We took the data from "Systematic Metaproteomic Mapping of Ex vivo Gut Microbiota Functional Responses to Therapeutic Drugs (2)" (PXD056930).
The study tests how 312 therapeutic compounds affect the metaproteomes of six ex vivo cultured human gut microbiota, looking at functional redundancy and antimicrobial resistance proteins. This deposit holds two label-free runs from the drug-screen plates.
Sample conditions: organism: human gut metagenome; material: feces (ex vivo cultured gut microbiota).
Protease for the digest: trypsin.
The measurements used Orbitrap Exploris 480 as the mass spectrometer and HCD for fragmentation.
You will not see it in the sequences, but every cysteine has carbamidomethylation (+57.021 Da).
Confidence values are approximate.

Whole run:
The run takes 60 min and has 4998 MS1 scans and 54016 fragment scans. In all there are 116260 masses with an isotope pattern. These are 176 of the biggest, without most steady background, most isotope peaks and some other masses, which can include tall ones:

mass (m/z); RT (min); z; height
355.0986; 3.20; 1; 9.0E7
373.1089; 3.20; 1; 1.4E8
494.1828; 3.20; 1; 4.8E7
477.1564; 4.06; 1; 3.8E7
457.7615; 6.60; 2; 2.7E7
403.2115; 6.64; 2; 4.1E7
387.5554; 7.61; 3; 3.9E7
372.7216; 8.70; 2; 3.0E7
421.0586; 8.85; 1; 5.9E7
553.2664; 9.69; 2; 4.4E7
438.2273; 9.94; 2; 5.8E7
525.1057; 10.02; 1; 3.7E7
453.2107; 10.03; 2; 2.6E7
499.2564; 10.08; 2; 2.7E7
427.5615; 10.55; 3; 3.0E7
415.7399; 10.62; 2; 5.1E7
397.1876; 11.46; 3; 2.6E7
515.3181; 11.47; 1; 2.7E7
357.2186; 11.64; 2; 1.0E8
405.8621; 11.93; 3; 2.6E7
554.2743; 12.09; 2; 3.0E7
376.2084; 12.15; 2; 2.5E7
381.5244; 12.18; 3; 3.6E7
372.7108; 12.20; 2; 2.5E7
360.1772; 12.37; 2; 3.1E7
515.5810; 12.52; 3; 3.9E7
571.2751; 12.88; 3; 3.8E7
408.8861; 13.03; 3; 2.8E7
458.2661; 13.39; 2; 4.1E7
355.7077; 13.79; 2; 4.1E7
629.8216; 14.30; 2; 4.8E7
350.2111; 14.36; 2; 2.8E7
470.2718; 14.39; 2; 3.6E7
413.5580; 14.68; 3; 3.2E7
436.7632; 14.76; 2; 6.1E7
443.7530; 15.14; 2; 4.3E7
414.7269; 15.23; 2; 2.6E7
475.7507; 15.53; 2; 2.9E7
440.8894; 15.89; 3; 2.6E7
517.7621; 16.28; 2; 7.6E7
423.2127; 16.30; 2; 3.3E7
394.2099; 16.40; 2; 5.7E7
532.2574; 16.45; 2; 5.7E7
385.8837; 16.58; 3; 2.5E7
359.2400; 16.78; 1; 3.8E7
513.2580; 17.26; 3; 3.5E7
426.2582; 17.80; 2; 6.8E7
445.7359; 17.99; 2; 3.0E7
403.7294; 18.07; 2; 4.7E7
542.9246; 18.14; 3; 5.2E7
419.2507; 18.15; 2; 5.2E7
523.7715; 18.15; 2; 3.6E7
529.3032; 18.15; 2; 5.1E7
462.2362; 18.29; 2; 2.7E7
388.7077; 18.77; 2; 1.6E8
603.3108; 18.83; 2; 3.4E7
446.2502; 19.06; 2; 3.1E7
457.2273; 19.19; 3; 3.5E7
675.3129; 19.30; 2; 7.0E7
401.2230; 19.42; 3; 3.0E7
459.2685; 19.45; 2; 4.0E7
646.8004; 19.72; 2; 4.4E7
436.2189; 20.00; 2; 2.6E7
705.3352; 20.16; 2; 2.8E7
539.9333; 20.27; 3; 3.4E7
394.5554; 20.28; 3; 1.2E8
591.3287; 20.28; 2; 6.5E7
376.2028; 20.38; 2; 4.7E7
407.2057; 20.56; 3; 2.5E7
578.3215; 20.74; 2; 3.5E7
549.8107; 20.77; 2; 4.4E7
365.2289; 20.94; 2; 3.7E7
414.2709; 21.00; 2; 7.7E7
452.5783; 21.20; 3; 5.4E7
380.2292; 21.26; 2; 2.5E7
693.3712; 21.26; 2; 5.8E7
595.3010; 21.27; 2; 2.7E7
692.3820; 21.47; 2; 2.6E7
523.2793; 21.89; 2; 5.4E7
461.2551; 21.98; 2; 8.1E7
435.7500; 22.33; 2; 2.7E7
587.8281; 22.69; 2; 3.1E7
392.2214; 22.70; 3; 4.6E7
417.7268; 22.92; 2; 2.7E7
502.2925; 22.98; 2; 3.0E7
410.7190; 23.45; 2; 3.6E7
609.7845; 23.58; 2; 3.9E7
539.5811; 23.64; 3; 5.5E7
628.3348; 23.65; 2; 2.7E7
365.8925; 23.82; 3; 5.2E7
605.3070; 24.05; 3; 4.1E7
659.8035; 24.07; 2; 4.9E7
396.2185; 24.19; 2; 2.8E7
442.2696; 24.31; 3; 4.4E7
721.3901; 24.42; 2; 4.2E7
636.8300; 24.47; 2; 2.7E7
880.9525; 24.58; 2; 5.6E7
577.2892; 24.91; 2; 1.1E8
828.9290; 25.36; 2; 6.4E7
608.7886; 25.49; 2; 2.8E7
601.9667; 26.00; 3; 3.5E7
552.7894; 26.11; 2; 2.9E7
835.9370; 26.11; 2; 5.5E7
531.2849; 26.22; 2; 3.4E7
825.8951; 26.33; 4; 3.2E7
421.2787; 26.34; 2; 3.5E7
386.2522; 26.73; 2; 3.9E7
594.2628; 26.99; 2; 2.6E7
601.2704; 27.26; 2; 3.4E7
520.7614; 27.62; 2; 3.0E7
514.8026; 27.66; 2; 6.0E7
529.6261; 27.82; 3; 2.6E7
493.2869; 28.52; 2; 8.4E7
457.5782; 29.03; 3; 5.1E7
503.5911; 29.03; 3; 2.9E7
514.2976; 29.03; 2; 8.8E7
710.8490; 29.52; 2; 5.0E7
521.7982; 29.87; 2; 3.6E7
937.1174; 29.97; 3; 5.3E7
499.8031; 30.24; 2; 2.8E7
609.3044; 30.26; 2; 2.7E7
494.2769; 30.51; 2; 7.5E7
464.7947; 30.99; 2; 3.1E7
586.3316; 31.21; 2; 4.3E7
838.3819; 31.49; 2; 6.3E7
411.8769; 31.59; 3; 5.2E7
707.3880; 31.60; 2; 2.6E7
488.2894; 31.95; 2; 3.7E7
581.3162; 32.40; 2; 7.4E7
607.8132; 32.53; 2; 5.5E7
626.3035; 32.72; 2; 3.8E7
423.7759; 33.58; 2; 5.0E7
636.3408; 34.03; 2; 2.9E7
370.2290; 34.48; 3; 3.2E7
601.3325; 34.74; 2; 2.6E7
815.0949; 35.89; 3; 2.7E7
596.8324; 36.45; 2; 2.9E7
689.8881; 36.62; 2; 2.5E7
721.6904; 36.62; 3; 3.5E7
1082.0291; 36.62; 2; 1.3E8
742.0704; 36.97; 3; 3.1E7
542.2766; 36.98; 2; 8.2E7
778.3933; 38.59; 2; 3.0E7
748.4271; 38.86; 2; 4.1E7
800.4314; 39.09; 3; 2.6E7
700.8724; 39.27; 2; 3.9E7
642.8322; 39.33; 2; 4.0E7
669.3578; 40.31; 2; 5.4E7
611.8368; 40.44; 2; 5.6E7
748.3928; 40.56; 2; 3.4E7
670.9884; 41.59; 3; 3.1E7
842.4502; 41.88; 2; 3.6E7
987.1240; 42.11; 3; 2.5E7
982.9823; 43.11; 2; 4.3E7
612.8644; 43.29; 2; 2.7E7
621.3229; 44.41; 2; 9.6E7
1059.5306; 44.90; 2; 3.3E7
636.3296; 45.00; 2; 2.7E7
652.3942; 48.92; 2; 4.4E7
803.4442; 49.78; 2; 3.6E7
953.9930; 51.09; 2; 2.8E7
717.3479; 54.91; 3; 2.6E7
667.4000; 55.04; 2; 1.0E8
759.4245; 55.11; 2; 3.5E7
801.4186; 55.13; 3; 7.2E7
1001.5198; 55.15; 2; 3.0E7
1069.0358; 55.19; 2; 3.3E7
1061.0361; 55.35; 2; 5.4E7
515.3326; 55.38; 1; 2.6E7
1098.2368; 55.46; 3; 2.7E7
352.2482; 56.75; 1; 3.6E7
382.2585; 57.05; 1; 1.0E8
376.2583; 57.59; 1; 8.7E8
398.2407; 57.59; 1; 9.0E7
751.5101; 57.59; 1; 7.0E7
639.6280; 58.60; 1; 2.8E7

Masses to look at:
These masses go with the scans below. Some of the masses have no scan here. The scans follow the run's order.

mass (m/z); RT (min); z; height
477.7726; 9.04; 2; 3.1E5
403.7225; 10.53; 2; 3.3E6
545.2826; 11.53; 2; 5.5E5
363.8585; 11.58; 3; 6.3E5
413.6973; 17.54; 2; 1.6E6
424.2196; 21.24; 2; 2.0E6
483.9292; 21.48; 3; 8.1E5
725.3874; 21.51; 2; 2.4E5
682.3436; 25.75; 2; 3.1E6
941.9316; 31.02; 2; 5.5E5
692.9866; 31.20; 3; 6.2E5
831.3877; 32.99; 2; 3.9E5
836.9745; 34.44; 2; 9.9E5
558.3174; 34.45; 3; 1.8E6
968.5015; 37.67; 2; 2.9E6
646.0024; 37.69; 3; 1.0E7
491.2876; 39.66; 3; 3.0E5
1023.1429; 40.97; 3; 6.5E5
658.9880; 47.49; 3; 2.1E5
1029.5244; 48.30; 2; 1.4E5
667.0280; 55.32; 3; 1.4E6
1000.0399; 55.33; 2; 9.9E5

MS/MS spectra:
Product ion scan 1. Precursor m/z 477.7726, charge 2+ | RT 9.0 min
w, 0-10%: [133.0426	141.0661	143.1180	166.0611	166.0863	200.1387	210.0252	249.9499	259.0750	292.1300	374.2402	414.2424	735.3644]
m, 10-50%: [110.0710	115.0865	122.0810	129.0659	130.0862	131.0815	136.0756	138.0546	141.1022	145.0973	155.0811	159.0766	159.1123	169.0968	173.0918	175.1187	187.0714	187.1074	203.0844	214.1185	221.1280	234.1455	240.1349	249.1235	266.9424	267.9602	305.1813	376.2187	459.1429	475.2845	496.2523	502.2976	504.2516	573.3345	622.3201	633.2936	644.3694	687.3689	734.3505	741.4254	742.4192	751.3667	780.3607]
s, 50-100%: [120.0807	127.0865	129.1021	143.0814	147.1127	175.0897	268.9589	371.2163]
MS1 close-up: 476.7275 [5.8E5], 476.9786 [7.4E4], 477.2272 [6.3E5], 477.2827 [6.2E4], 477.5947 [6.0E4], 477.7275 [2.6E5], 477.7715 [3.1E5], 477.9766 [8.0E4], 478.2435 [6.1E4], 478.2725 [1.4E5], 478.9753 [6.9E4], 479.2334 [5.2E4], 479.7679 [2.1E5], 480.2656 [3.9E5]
Identified fragments:
147.1127: y1
374.2402: y4
502.2976: y6
573.3345: y7
644.3694: y8
741.4254: y9
371.2163: y9++
143.0814: b2
214.1185: b3
129.1021: y1-H2O
130.0862: y1-NH3
115.0865: a2
240.1349: internal AAP
Suggested sequence: AAAPAAGAGAVK
Certainty: 99%
Alternative assignments: nothing close

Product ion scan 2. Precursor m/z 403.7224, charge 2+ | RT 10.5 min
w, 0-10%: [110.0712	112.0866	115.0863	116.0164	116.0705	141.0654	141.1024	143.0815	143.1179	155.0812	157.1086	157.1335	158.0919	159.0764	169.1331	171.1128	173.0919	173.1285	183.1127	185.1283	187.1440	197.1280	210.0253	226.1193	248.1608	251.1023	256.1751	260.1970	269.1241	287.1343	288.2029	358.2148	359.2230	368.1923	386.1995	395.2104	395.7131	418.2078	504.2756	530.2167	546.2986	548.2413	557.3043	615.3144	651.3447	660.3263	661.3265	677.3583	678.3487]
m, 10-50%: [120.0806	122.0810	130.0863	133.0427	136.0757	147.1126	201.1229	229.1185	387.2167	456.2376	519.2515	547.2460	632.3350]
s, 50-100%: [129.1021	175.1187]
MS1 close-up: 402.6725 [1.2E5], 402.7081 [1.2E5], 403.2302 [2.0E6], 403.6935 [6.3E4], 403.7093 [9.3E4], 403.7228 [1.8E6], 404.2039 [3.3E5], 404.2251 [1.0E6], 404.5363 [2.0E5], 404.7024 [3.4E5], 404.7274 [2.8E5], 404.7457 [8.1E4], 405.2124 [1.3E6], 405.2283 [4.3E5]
Identified fragments: none made
Suggested sequence: no reliable match

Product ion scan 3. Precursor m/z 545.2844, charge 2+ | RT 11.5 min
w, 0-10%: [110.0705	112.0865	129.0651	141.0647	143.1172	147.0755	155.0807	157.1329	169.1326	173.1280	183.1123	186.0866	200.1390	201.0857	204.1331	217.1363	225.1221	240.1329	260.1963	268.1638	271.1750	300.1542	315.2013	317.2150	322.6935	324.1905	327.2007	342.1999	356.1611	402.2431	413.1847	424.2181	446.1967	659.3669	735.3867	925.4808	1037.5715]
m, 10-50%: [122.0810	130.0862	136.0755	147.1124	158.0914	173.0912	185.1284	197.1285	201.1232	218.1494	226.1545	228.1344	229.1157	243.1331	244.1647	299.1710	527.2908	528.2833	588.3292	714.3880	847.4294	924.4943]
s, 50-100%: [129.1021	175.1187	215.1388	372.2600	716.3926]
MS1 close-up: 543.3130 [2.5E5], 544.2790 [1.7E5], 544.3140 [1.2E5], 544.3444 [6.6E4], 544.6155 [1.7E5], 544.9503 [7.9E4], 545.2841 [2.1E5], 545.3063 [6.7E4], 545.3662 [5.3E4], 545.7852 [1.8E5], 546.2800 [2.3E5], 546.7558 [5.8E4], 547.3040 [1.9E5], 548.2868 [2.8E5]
Identified fragments:
147.1124: y1
372.2600: y3
588.3292: y5
659.3669: y6
716.3926: y7
847.4294: y8
424.2181: y8++
243.1331: b2
129.1021: y1-H2O
130.0862: y1-NH3
225.1221: b2-H2O
356.1611: b3-H2O
413.1847: b4-H2O
215.1388: a2
Suggested sequence: ELMGATDPKK
Certainty: 95%
Alternative assignments: nothing close

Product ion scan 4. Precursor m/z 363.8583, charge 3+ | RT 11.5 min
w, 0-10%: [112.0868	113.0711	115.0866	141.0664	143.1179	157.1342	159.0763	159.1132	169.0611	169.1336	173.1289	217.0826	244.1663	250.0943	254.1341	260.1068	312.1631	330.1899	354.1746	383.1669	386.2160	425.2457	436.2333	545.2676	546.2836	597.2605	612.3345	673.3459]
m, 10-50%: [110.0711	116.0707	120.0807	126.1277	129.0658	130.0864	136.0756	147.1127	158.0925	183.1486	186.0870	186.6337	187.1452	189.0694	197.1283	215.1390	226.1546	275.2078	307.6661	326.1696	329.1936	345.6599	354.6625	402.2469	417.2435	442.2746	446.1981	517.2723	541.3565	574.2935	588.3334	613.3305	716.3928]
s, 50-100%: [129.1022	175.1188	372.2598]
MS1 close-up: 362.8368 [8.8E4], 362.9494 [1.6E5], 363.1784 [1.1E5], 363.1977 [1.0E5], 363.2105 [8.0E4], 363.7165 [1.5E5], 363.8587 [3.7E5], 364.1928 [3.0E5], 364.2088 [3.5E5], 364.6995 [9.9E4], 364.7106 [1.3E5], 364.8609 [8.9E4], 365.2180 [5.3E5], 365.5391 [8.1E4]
Same neutral mass as scan 3, at another charge and at about the same time. Shared peaks include that scan's y1, y3, y5 and y7.
Identified fragments:
147.1127: y1
275.2078: y2
372.2598: y3
186.6337: y3++
588.3334: y5
330.1899: y6++
716.3928: y7
129.1022: y1-H2O
130.0864: y1-NH3
215.1390: a2
260.1068: internal MGA
Suggested sequence: ELMGATDPKK
Certainty: 99%
Alternative assignments: nothing close

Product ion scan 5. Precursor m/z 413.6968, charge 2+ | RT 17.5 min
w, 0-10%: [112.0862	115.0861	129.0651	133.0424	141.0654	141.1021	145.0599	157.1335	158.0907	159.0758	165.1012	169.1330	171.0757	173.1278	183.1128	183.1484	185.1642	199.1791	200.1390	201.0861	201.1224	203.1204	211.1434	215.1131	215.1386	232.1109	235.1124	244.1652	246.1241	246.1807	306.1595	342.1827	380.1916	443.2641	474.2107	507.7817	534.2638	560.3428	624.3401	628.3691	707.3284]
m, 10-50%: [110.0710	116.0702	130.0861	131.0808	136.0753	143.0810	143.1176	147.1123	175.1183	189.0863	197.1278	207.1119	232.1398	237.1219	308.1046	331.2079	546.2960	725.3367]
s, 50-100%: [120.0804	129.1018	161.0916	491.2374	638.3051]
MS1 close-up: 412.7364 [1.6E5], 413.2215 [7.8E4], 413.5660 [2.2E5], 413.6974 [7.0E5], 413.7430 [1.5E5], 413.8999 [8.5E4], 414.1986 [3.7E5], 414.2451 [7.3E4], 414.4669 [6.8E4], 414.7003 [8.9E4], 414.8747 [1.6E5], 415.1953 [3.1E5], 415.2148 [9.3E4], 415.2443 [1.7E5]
Identified fragments:
175.1183: y1
232.1398: y2
331.2079: y3
491.2374: y4
246.1241: y4++
638.3051: y5
725.3367: y6
189.0863: b2
158.0907: y1-NH3
215.1131: y2-NH3
474.2107: y4-NH3
707.3284: y6-H2O
171.0757: b2-H2O
161.0916: a2
308.1046: internal FC
112.0862: immonium R-NH3
120.0804: immonium F
133.0424: immonium C(cam)
Suggested sequence: TSFCVGR
Certainty: 99%
Alternative assignments: nothing close

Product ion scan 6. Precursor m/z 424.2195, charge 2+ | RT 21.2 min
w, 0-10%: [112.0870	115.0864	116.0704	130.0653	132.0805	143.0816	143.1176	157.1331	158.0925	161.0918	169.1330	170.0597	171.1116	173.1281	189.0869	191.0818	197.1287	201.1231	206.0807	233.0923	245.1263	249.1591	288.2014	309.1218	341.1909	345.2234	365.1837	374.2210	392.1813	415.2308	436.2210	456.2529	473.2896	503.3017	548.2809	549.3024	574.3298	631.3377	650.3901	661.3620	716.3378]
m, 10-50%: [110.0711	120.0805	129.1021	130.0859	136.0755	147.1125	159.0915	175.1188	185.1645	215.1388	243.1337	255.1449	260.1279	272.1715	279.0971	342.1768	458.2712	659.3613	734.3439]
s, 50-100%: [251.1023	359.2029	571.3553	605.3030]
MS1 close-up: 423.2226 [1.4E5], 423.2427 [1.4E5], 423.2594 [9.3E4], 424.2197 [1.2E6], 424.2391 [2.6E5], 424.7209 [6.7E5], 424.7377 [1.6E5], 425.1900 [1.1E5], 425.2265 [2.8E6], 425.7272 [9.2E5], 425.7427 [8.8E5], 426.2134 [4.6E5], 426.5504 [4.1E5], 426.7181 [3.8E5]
Identified fragments:
175.1188: y1
272.1715: y2
548.2809: y4
605.3030: y5
734.3439: y6
243.1337: b2
158.0925: y1-NH3
255.1449: y2-NH3
716.3378: y6-H2O
215.1388: a2
112.0870: immonium R-NH3
120.0805: immonium F
Suggested sequence: LEGFEPR
Certainty: 98%
Alternative assignments: nothing close

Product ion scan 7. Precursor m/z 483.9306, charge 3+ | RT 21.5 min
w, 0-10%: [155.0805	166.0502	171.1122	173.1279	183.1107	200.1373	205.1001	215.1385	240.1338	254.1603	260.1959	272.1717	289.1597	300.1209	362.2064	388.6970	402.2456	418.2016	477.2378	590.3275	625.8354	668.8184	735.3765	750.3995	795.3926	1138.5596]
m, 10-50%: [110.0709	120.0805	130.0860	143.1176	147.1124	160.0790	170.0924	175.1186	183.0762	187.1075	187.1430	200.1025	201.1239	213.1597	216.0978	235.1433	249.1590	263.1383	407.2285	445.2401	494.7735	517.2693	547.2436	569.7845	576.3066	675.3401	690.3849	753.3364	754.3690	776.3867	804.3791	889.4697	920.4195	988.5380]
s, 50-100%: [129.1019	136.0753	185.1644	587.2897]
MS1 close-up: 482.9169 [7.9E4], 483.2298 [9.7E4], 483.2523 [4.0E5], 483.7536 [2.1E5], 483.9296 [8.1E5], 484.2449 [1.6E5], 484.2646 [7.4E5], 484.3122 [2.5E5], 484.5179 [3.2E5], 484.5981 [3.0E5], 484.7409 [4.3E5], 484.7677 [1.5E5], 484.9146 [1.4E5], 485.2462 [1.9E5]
Identified fragments:
175.1186: y1
289.1597: y3
418.2016: y4
547.2436: y5
675.3401: y6
988.5380: y9
494.7735: y9++
576.3066: y10++
625.8354: y11++
200.1025: b2
183.0762: b2-NH3
136.0753: immonium Y
Suggested sequence: AQVYILSKEEGGR
Certainty: 99%
Alternative assignments: nothing close

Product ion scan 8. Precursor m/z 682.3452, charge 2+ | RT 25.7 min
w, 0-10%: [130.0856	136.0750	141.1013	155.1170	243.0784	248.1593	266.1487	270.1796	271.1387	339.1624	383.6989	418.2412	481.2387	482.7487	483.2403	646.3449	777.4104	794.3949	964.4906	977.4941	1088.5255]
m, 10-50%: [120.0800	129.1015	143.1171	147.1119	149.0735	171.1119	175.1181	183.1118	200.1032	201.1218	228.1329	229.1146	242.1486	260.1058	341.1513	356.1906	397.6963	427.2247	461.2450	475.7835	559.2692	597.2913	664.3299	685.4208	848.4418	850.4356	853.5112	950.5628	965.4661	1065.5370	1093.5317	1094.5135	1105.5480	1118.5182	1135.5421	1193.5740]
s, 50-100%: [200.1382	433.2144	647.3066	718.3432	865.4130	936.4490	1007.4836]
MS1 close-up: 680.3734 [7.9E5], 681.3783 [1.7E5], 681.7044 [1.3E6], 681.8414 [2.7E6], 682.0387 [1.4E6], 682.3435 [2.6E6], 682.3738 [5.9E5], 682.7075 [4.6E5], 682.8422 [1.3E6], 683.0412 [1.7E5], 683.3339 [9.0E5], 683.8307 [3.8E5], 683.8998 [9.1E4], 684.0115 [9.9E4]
Identified fragments:
175.1181: y1
461.2450: y4
647.3066: y6
718.3432: y7
865.4130: y8
936.4490: y9
1007.4836: y10
1135.5421: y11
228.1329: b2
356.1906: b3
427.2247: b4
1118.5182: y11-NH3
559.2692: y11-H2O++
339.1624: b3-NH3
481.2387: b5-NH3
200.1382: a2
200.1032: internal QA
242.1486: internal LQ
271.1387: internal QAA
120.0800: immonium F
Suggested sequence: NLQAAFAGESQAR isolated at M+1
Certainty: 99%
Alternative assignments: nothing close

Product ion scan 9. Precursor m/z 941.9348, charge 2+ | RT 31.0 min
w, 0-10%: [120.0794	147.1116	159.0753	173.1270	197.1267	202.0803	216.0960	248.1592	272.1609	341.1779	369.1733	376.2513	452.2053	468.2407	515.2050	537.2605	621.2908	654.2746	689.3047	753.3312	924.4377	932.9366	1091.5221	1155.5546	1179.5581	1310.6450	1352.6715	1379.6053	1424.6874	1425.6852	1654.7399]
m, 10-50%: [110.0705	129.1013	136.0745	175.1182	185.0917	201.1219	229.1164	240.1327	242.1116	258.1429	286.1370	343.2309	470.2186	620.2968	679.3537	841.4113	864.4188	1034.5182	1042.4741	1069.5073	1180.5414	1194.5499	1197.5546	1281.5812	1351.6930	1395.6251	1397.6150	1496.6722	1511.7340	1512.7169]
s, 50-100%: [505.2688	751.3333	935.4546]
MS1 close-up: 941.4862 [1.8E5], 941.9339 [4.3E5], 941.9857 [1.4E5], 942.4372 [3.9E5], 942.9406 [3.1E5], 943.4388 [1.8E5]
Identified fragments:
175.1182: y1
505.2688: y5
620.2968: y6
751.3333: y7
864.4188: y8
935.4546: y9
1034.5182: y10
1194.5499: y11
1281.5812: y12
1395.6251: y13
1496.6722: y14
1654.7399: y16
229.1164: b2
286.1370: b3
689.3047: b7
369.1733: b4-H2O
470.2186: b5-H2O
201.1219: a2
258.1429: a3
159.0753: internal GT
202.0803: internal NS
216.0960: internal TN
272.1609: internal LGT
Suggested sequence: DLGTTNSCVAIMDGTTAR
Certainty: 99%
Alternative assignments: nothing close

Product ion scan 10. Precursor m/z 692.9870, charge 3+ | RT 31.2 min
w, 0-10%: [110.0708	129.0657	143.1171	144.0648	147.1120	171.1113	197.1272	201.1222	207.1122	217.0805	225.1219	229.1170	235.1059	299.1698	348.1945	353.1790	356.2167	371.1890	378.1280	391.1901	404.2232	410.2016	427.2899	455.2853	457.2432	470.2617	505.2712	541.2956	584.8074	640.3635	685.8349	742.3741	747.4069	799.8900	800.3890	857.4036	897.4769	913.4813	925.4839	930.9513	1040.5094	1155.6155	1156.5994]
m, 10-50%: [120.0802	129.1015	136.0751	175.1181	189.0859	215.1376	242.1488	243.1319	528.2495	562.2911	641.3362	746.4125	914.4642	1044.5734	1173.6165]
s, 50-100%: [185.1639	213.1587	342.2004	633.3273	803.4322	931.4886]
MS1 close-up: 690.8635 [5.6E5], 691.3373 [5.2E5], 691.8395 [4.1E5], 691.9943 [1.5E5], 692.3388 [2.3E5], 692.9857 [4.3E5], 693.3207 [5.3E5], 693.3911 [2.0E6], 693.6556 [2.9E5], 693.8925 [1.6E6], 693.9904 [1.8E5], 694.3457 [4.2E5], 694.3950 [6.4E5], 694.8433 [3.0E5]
Identified fragments: none made
Suggested sequence: none found
Seems to contain ions of: VIELQGIAGTSAAR/2 at m/z 693.39, with y1 175.1181, b2 213.1587, b3 342.2004, y4 404.2232, b4 455.2853, y5 505.2712, y6 562.2911, y7 633.3273, b6 640.3635, y8 746.4125, y9 803.4322, y11 1044.5734, y12 1173.6165

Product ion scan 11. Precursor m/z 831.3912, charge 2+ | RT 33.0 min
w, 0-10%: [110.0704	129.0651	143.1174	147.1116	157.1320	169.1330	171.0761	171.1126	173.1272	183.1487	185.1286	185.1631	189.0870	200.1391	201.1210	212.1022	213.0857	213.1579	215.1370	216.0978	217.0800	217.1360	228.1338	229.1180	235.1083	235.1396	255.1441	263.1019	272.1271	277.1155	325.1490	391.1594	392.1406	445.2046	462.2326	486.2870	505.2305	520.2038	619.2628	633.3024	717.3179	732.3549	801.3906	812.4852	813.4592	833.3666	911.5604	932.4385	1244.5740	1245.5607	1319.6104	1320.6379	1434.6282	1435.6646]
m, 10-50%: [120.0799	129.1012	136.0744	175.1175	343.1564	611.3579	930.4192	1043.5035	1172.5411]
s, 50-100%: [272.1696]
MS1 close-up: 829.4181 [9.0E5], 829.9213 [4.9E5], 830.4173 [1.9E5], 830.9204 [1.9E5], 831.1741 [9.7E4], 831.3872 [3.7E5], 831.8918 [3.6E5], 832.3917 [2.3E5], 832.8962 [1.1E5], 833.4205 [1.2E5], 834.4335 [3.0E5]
Identified fragments:
175.1175: y1
272.1696: y2
717.3179: y6
930.4192: y8
1043.5035: y9
1172.5411: y10
1319.6104: y11
1434.6282: y12
129.0651: b2
228.1338: b3
343.1564: b4
619.2628: b6
732.3549: b7
255.1441: y2-NH3
325.1490: b4-H2O
200.1391: a3
185.1631: internal IV-CO
189.0870: internal ES-CO
213.0857: internal DP
213.1579: internal IV
217.0800: internal ES
263.1019: internal DF
277.1155: internal FE
392.1406: internal DFE
120.0799: immonium F
Suggested sequence: AGVDFEIVNNESDPR
Certainty: 99%
Alternative assignments: nothing close

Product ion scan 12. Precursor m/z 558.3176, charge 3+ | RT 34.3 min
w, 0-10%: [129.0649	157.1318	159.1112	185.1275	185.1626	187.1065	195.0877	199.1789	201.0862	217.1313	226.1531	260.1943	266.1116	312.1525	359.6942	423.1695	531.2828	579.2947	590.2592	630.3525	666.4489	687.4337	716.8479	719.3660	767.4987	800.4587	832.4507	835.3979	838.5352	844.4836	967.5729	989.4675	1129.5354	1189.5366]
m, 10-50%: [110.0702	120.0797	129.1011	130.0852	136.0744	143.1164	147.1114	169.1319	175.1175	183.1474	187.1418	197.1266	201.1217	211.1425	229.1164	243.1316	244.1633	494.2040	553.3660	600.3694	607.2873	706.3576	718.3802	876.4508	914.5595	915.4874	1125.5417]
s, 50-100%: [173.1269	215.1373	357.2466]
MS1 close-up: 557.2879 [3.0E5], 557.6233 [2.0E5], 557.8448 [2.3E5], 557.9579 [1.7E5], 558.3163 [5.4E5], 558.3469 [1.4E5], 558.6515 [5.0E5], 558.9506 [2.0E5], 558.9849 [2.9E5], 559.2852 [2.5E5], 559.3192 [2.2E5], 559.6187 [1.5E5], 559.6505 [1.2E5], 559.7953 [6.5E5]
Identified fragments:
147.1114: y1
260.1943: y2
357.2466: y3
553.3660: y5
666.4489: y6
767.4987: y7
838.5352: y8
967.5729: y9
195.0877: b2
423.1695: b4
494.2040: b5
607.2873: b6
706.3576: b7
835.3979: b8
129.1011: y1-H2O
130.0852: y1-NH3
590.2592: b6-NH3
989.4675: b10-H2O
579.2947: a6
110.0702: immonium H
Suggested sequence: GHNNAIVEATIPVPIK
Certainty: 99%
Alternative assignments: nothing close

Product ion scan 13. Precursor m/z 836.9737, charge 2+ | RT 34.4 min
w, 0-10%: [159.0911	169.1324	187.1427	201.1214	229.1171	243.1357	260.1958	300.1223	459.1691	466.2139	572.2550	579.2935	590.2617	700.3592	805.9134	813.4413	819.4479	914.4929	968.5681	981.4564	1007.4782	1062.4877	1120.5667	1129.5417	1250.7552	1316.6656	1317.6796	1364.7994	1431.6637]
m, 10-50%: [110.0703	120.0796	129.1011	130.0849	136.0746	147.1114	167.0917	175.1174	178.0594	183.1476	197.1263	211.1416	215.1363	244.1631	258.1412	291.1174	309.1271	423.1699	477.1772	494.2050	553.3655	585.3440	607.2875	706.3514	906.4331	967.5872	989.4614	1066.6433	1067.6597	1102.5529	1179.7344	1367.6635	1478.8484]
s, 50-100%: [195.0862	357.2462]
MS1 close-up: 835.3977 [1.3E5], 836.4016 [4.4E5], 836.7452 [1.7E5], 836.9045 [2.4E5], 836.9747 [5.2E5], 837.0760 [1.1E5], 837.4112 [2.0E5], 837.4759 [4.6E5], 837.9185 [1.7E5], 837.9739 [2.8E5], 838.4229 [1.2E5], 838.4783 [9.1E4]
The same neutral mass as scan 12, in a different charge state and at about the same time. The peaks in common include that scan's b5, b6, b7, y1, y2, y3, y5 and y9.
Identified fragments:
147.1114: y1
260.1958: y2
357.2462: y3
553.3655: y5
967.5872: y9
1066.6433: y10
1179.7344: y11
1250.7552: y12
1364.7994: y13
1478.8484: y14
195.0862: b2
309.1271: b3
423.1699: b4
494.2050: b5
607.2875: b6
706.3514: b7
906.4331: b9
1007.4782: b10
1120.5667: b11
1316.6656: b13
129.1011: y1-H2O
130.0849: y1-NH3
291.1174: b3-H2O
477.1772: b5-NH3
590.2617: b6-NH3
989.4614: b10-H2O
1102.5529: b11-H2O
167.0917: a2
466.2139: a5
579.2935: a6
169.1324: internal PV-CO
183.1476: internal IP-CO
187.1427: internal TI-CO
197.1263: internal PV
201.1214: internal VE-CO
211.1416: internal IP
215.1363: internal TI
229.1171: internal VE
110.0703: immonium H
1317.6796: b13 isotope
Suggested sequence: GHNNAIVEATIPVPIK
Certainty: 99%
Alternative assignments: nothing close

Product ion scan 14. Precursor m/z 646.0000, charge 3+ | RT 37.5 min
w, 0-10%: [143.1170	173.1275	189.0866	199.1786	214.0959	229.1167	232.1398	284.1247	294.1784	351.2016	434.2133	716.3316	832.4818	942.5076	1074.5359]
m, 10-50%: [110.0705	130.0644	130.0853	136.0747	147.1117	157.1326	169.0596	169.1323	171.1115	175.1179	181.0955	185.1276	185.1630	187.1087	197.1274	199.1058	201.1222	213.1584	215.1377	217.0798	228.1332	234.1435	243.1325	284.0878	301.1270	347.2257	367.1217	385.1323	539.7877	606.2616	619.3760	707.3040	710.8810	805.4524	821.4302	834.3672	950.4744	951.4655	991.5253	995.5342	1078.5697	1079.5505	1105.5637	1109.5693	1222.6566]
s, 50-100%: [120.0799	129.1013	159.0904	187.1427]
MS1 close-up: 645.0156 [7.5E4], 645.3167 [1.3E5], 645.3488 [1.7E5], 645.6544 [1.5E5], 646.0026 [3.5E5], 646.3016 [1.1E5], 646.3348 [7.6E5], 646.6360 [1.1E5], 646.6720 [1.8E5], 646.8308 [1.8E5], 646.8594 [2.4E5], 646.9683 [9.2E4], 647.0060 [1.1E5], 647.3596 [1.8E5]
Identified fragments:
147.1117: y1
234.1435: y2
347.2257: y3
995.5342: y8
1109.5693: y9
1222.6566: y10
710.8810: y12++
129.1013: y1-H2O
130.0853: y1-NH3
169.0596: b2-H2O
284.0878: b3-H2O
385.1323: b4-H2O
136.0747: immonium Y
Suggested sequence: EGDTLPTLNYEKLDISK
Certainty: 99%
Alternative assignments: nothing close

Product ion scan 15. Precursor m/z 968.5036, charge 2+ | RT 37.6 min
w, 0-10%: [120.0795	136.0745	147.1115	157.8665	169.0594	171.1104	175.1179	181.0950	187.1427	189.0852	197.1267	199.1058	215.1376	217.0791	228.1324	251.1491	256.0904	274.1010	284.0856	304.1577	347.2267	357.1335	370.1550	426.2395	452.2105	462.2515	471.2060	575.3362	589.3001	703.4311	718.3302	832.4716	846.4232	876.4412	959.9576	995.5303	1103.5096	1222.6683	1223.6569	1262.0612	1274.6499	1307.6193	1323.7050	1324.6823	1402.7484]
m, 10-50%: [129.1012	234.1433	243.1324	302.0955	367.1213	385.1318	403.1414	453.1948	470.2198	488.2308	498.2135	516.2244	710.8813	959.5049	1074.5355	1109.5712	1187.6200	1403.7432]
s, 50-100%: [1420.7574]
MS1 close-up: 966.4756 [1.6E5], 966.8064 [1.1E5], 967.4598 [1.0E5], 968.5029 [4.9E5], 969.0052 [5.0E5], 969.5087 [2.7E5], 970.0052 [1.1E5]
The same neutral mass as scan 14, in a different charge state and at about the same time. Shared peaks include scan 14's y1, y2, y3, y8, y9, y10 and y12++.
Identified fragments:
147.1115: y1
234.1433: y2
347.2267: y3
462.2515: y4
575.3362: y5
703.4311: y6
832.4716: y7
995.5303: y8
1109.5712: y9
1222.6683: y10
1323.7050: y11
1420.7574: y12
710.8813: y12++
302.0955: b3
403.1414: b4
516.2244: b5
129.1012: y1-H2O
1402.7484: y12-H2O
1403.7432: y12-NH3
169.0594: b2-H2O
284.0856: b3-H2O
385.1318: b4-H2O
498.2135: b5-H2O
274.1010: a3
488.2308: a5
171.1104: internal PT-CO
181.0950: internal PT-H2O
187.1427: internal TL-CO
189.0852: internal DT-CO
197.1267: internal TL-H2O
199.1058: internal PT
215.1376: internal TL
217.0791: internal DT
228.1324: internal LN
718.3302: internal PTLNYE
136.0745: immonium Y
Suggested sequence: EGDTLPTLNYEKLDISK
Certainty: 99%
Alternative assignments: nothing close

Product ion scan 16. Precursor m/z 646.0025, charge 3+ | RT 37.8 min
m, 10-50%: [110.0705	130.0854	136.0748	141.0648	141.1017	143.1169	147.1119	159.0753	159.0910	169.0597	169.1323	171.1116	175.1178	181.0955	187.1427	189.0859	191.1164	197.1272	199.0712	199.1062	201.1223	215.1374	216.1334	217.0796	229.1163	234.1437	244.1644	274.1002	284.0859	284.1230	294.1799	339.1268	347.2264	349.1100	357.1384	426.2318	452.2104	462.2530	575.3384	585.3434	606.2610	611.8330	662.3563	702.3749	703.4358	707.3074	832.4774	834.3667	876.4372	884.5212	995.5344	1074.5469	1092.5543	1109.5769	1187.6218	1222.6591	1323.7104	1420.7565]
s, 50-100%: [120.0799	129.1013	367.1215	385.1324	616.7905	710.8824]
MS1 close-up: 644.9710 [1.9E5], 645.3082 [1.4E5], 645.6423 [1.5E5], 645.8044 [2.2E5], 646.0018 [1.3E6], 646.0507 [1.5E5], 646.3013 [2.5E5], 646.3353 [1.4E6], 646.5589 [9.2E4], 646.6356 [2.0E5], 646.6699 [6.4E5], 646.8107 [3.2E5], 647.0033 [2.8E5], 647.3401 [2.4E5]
The same neutral mass as scan 15, at another charge and at about the same time. Recurring here: that scan's y6, y7, y8, y9, y10, y11, y12 and y12++.
Identified fragments:
147.1119: y1
234.1437: y2
347.2264: y3
462.2530: y4
575.3384: y5
703.4358: y6
832.4774: y7
995.5344: y8
1109.5769: y9
1222.6591: y10
611.8330: y10++
1323.7104: y11
662.3563: y11++
1420.7565: y12
710.8824: y12++
129.1013: y1-H2O
130.0854: y1-NH3
216.1334: y2-H2O
1092.5543: y9-NH3
702.3749: y12-NH3++
169.0597: b2-H2O
284.0859: b3-H2O
385.1324: b4-H2O
159.0753: a2
274.1002: a3
171.1116: internal PT-CO
181.0955: internal PT-H2O
187.1427: internal TL-CO
189.0859: internal DT-CO
197.1272: internal TL-H2O
199.0712: internal DT-H2O
199.1062: internal PT
201.1223: internal IS
215.1374: internal TL
217.0796: internal DT
229.1163: internal LD
426.2318: internal PTLN
136.0748: immonium Y
Suggested sequence: EGDTLPTLNYEKLDISK
Certainty: 99%
Alternative assignments: nothing close

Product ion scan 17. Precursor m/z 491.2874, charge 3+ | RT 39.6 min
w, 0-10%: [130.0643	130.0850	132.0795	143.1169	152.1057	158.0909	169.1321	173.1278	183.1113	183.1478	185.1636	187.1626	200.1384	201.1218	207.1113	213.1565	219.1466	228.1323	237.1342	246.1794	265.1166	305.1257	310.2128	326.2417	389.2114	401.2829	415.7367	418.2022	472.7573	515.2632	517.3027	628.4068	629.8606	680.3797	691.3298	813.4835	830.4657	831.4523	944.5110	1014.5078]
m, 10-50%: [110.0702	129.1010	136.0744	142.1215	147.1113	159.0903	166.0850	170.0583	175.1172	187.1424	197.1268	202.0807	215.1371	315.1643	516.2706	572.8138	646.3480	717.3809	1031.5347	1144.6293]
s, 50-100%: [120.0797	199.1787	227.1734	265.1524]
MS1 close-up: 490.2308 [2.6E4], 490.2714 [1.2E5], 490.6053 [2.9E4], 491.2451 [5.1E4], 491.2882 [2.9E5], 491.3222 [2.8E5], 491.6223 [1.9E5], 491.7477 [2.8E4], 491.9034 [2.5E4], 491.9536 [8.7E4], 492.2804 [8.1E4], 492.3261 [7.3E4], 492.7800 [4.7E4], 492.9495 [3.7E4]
Identified fragments:
175.1172: y1
389.2114: y3
517.3027: y4
646.3480: y5
717.3809: y6
830.4657: y7
415.7367: y7++
944.5110: y8
472.7573: y8++
1031.5347: y9
516.2706: y9++
1144.6293: y10
572.8138: y10++
215.1371: b2
158.0909: y1-NH3
315.1643: y5-NH3++
1014.5078: y9-NH3
197.1268: b2-H2O
310.2128: b3-H2O
187.1424: a2
Suggested sequence: LTILSNLAEKVDR
Certainty: 99%
Alternative assignments: nothing close

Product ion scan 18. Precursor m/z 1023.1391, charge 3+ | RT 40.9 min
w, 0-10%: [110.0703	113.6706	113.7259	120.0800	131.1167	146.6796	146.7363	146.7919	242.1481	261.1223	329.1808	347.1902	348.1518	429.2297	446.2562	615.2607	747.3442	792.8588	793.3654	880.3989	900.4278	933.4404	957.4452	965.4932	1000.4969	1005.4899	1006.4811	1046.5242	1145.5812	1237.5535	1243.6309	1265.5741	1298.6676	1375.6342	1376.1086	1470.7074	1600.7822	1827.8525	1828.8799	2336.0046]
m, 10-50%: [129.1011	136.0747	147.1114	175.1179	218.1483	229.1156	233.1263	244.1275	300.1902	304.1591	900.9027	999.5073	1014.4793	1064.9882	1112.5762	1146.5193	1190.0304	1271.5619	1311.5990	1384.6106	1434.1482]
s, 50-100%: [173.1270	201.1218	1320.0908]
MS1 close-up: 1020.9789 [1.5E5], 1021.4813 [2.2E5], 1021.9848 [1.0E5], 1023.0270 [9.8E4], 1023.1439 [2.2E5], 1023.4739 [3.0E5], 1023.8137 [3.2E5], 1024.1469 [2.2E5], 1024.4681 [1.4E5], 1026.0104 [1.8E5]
Identified fragments:
175.1179: y1
304.1591: y2
1265.5741: y10
792.8588: y12++
900.9027: y14++
957.4452: y15++
1064.9882: y17++
1146.5193: y18++
1190.0304: y19++
1271.5619: y20++
1320.0908: y21++
1384.6106: y22++
1434.1482: y23++
201.1218: b2
300.1902: b3
429.2297: b4
1376.1086: y22-NH3++
173.1270: a2
229.1156: internal VE
233.1263: internal PY-CO
261.1223: internal PY
329.1808: internal TNL
348.1518: internal PYS
136.0747: immonium Y
793.3654: y12++ isotope
Suggested sequence: TVVEPYSYTNLSEYRPESIEQYDER
Certainty: 99%
Alternative assignments: nothing close

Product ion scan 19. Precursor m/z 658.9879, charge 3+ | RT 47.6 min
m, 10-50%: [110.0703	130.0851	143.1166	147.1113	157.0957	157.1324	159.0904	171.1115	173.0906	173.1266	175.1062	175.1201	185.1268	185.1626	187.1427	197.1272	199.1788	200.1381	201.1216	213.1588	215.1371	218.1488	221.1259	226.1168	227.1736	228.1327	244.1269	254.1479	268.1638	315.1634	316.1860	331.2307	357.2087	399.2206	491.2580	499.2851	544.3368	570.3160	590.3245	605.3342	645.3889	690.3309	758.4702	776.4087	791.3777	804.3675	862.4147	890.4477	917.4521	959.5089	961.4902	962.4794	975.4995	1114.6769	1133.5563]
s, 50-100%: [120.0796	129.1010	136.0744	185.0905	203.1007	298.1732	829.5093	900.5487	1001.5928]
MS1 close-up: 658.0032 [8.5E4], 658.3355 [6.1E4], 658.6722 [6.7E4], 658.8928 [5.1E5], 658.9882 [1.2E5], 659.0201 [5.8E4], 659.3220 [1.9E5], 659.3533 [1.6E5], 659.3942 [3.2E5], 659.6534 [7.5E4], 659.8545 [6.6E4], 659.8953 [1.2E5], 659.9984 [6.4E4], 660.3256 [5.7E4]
Identified fragments:
147.1113: y1
791.3777: y6
862.4147: y7
975.4995: y8
1133.5563: y10
129.1010: y1-H2O
130.0851: y1-NH3
110.0703: immonium H
136.0744: immonium Y
Suggested sequence: NPDSDSIISAIACAHLYK
Certainty: 90%
Alternative assignments: nothing close

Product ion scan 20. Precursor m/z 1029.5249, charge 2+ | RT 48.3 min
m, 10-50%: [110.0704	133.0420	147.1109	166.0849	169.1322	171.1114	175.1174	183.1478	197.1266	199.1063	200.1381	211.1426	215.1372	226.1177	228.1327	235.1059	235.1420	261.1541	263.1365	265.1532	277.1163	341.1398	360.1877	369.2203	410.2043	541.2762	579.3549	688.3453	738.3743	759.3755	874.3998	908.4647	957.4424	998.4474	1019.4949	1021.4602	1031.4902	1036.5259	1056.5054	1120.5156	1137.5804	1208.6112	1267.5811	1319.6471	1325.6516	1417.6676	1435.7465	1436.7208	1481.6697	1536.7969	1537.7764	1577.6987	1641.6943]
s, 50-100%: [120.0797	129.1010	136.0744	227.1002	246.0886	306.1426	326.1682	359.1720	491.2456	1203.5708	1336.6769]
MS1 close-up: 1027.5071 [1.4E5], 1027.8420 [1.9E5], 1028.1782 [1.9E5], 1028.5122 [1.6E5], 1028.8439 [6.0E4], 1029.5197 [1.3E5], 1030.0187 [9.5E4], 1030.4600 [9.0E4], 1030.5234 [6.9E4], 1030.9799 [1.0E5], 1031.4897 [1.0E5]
Identified fragments:
147.1109: y1
261.1541: y2
738.3743: y6
908.4647: y8
1036.5259: y9
1137.5804: y10
1208.6112: y11
1336.6769: y13
1435.7465: y14
1536.7969: y15
246.0886: b2
359.1720: b3
129.1010: y1-H2O
1019.4949: y9-NH3
1319.6471: y13-NH3
228.1327: internal VGA
136.0744: immonium Y
Suggested sequence: MNIYTVGAATQGLSNYLNK
Certainty: 99%
Alternative assignments: nothing close
Likely also present: YAALCDVFVM[Oxidation]DAFGTAHR/2 at m/z 1030.47, with y1 175.1174, b2 235.1059, b3 306.1426, y5 541.2762, y6 688.3453, y10 1120.5156, y11 1267.5811, y13 1481.6697, y14 1641.6943

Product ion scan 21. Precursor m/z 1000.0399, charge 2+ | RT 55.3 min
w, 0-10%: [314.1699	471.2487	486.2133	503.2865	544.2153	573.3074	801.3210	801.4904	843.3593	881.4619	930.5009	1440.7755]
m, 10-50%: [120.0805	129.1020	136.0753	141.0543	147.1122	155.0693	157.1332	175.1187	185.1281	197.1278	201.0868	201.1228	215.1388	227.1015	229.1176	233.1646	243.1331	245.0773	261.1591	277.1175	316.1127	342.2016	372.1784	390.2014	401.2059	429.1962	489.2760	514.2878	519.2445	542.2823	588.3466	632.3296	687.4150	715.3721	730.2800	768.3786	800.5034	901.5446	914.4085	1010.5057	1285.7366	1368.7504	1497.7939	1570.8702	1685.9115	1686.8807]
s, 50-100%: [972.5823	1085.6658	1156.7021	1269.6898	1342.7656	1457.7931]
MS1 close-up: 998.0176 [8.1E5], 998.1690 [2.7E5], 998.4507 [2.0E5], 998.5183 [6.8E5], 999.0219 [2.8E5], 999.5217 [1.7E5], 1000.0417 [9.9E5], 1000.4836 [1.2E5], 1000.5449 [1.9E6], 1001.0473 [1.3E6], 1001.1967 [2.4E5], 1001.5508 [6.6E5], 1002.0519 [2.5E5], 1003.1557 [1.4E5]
Identified fragments:
175.1187: y1
489.2760: y4
588.3466: y5
687.4150: y6
800.5034: y7
901.5446: y8
972.5823: y9
1085.6658: y10
1156.7021: y11
1285.7366: y12
1342.7656: y13
1457.7931: y14
1570.8702: y15
1685.9115: y16
185.1281: b2
314.1699: b3
429.1962: b4
542.2823: b5
914.4085: b9
1440.7755: y14-NH3
157.1332: a2
514.2878: a5
197.1278: internal TL-H2O
201.0868: internal AE
201.1228: internal SI
215.1388: internal TL
229.1176: internal DI
245.0773: internal ED
316.1127: internal AED
Suggested sequence: IAEDIDGEALATLVVNSIR
Certainty: 99%
Alternative assignments: nothing close

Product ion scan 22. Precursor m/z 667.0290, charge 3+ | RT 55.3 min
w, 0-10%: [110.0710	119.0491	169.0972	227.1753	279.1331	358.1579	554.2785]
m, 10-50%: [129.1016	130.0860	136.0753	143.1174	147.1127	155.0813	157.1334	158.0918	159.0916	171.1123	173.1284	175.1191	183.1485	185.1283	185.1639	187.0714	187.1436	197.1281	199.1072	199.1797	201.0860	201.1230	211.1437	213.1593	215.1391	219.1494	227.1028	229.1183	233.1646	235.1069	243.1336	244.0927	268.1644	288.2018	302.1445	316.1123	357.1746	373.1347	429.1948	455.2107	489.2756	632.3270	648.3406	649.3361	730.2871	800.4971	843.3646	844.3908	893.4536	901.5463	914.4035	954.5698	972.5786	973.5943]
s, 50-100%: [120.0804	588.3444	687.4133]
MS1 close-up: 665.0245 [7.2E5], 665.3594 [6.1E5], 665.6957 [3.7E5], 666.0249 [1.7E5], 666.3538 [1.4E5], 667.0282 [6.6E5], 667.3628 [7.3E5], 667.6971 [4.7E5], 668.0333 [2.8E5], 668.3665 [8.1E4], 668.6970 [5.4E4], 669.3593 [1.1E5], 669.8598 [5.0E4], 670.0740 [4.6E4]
The same neutral mass as scan 21, at another charge and at about the same time. Recurring here: scan 21's b9, y1, y4, y5, y6, y7, y8 and y9.
Identified fragments:
175.1191: y1
288.2018: y2
489.2756: y4
588.3444: y5
687.4133: y6
800.4971: y7
901.5463: y8
972.5786: y9
185.1283: b2
429.1948: b4
843.3646: b8
914.4035: b9
158.0918: y1-NH3
954.5698: y9-H2O
157.1334: a2
316.1123: internal AED
358.1579: internal EDI
373.1347: internal DGEA
Suggested sequence: IAEDIDGEALATLVVNSIR
Certainty: 99%
Alternative assignments: nothing close

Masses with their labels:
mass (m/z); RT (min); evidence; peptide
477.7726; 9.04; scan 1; AAAPAAGAGAVK
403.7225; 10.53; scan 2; unknown
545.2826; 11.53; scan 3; ELMGATDPKK
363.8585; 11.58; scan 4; ELMGATDPKK
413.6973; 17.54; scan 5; TSFCVGR
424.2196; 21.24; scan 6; LEGFEPR
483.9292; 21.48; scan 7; AQVYILSKEEGGR
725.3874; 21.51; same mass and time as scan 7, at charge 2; AQVYILSKEEGGR
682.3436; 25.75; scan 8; NLQAAFAGESQAR isolated at M+1
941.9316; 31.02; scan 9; DLGTTNSCVAIMDGTTAR
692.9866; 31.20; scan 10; unknown
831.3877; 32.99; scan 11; AGVDFEIVNNESDPR
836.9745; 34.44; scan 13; GHNNAIVEATIPVPIK
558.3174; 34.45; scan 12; GHNNAIVEATIPVPIK
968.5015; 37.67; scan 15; EGDTLPTLNYEKLDISK
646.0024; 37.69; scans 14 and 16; EGDTLPTLNYEKLDISK
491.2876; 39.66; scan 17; LTILSNLAEKVDR
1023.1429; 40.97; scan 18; TVVEPYSYTNLSEYRPESIEQYDER
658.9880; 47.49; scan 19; NPDSDSIISAIACAHLYK
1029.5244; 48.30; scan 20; MNIYTVGAATQGLSNYLNK
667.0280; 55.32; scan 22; IAEDIDGEALATLVVNSIR
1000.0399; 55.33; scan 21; IAEDIDGEALATLVVNSIR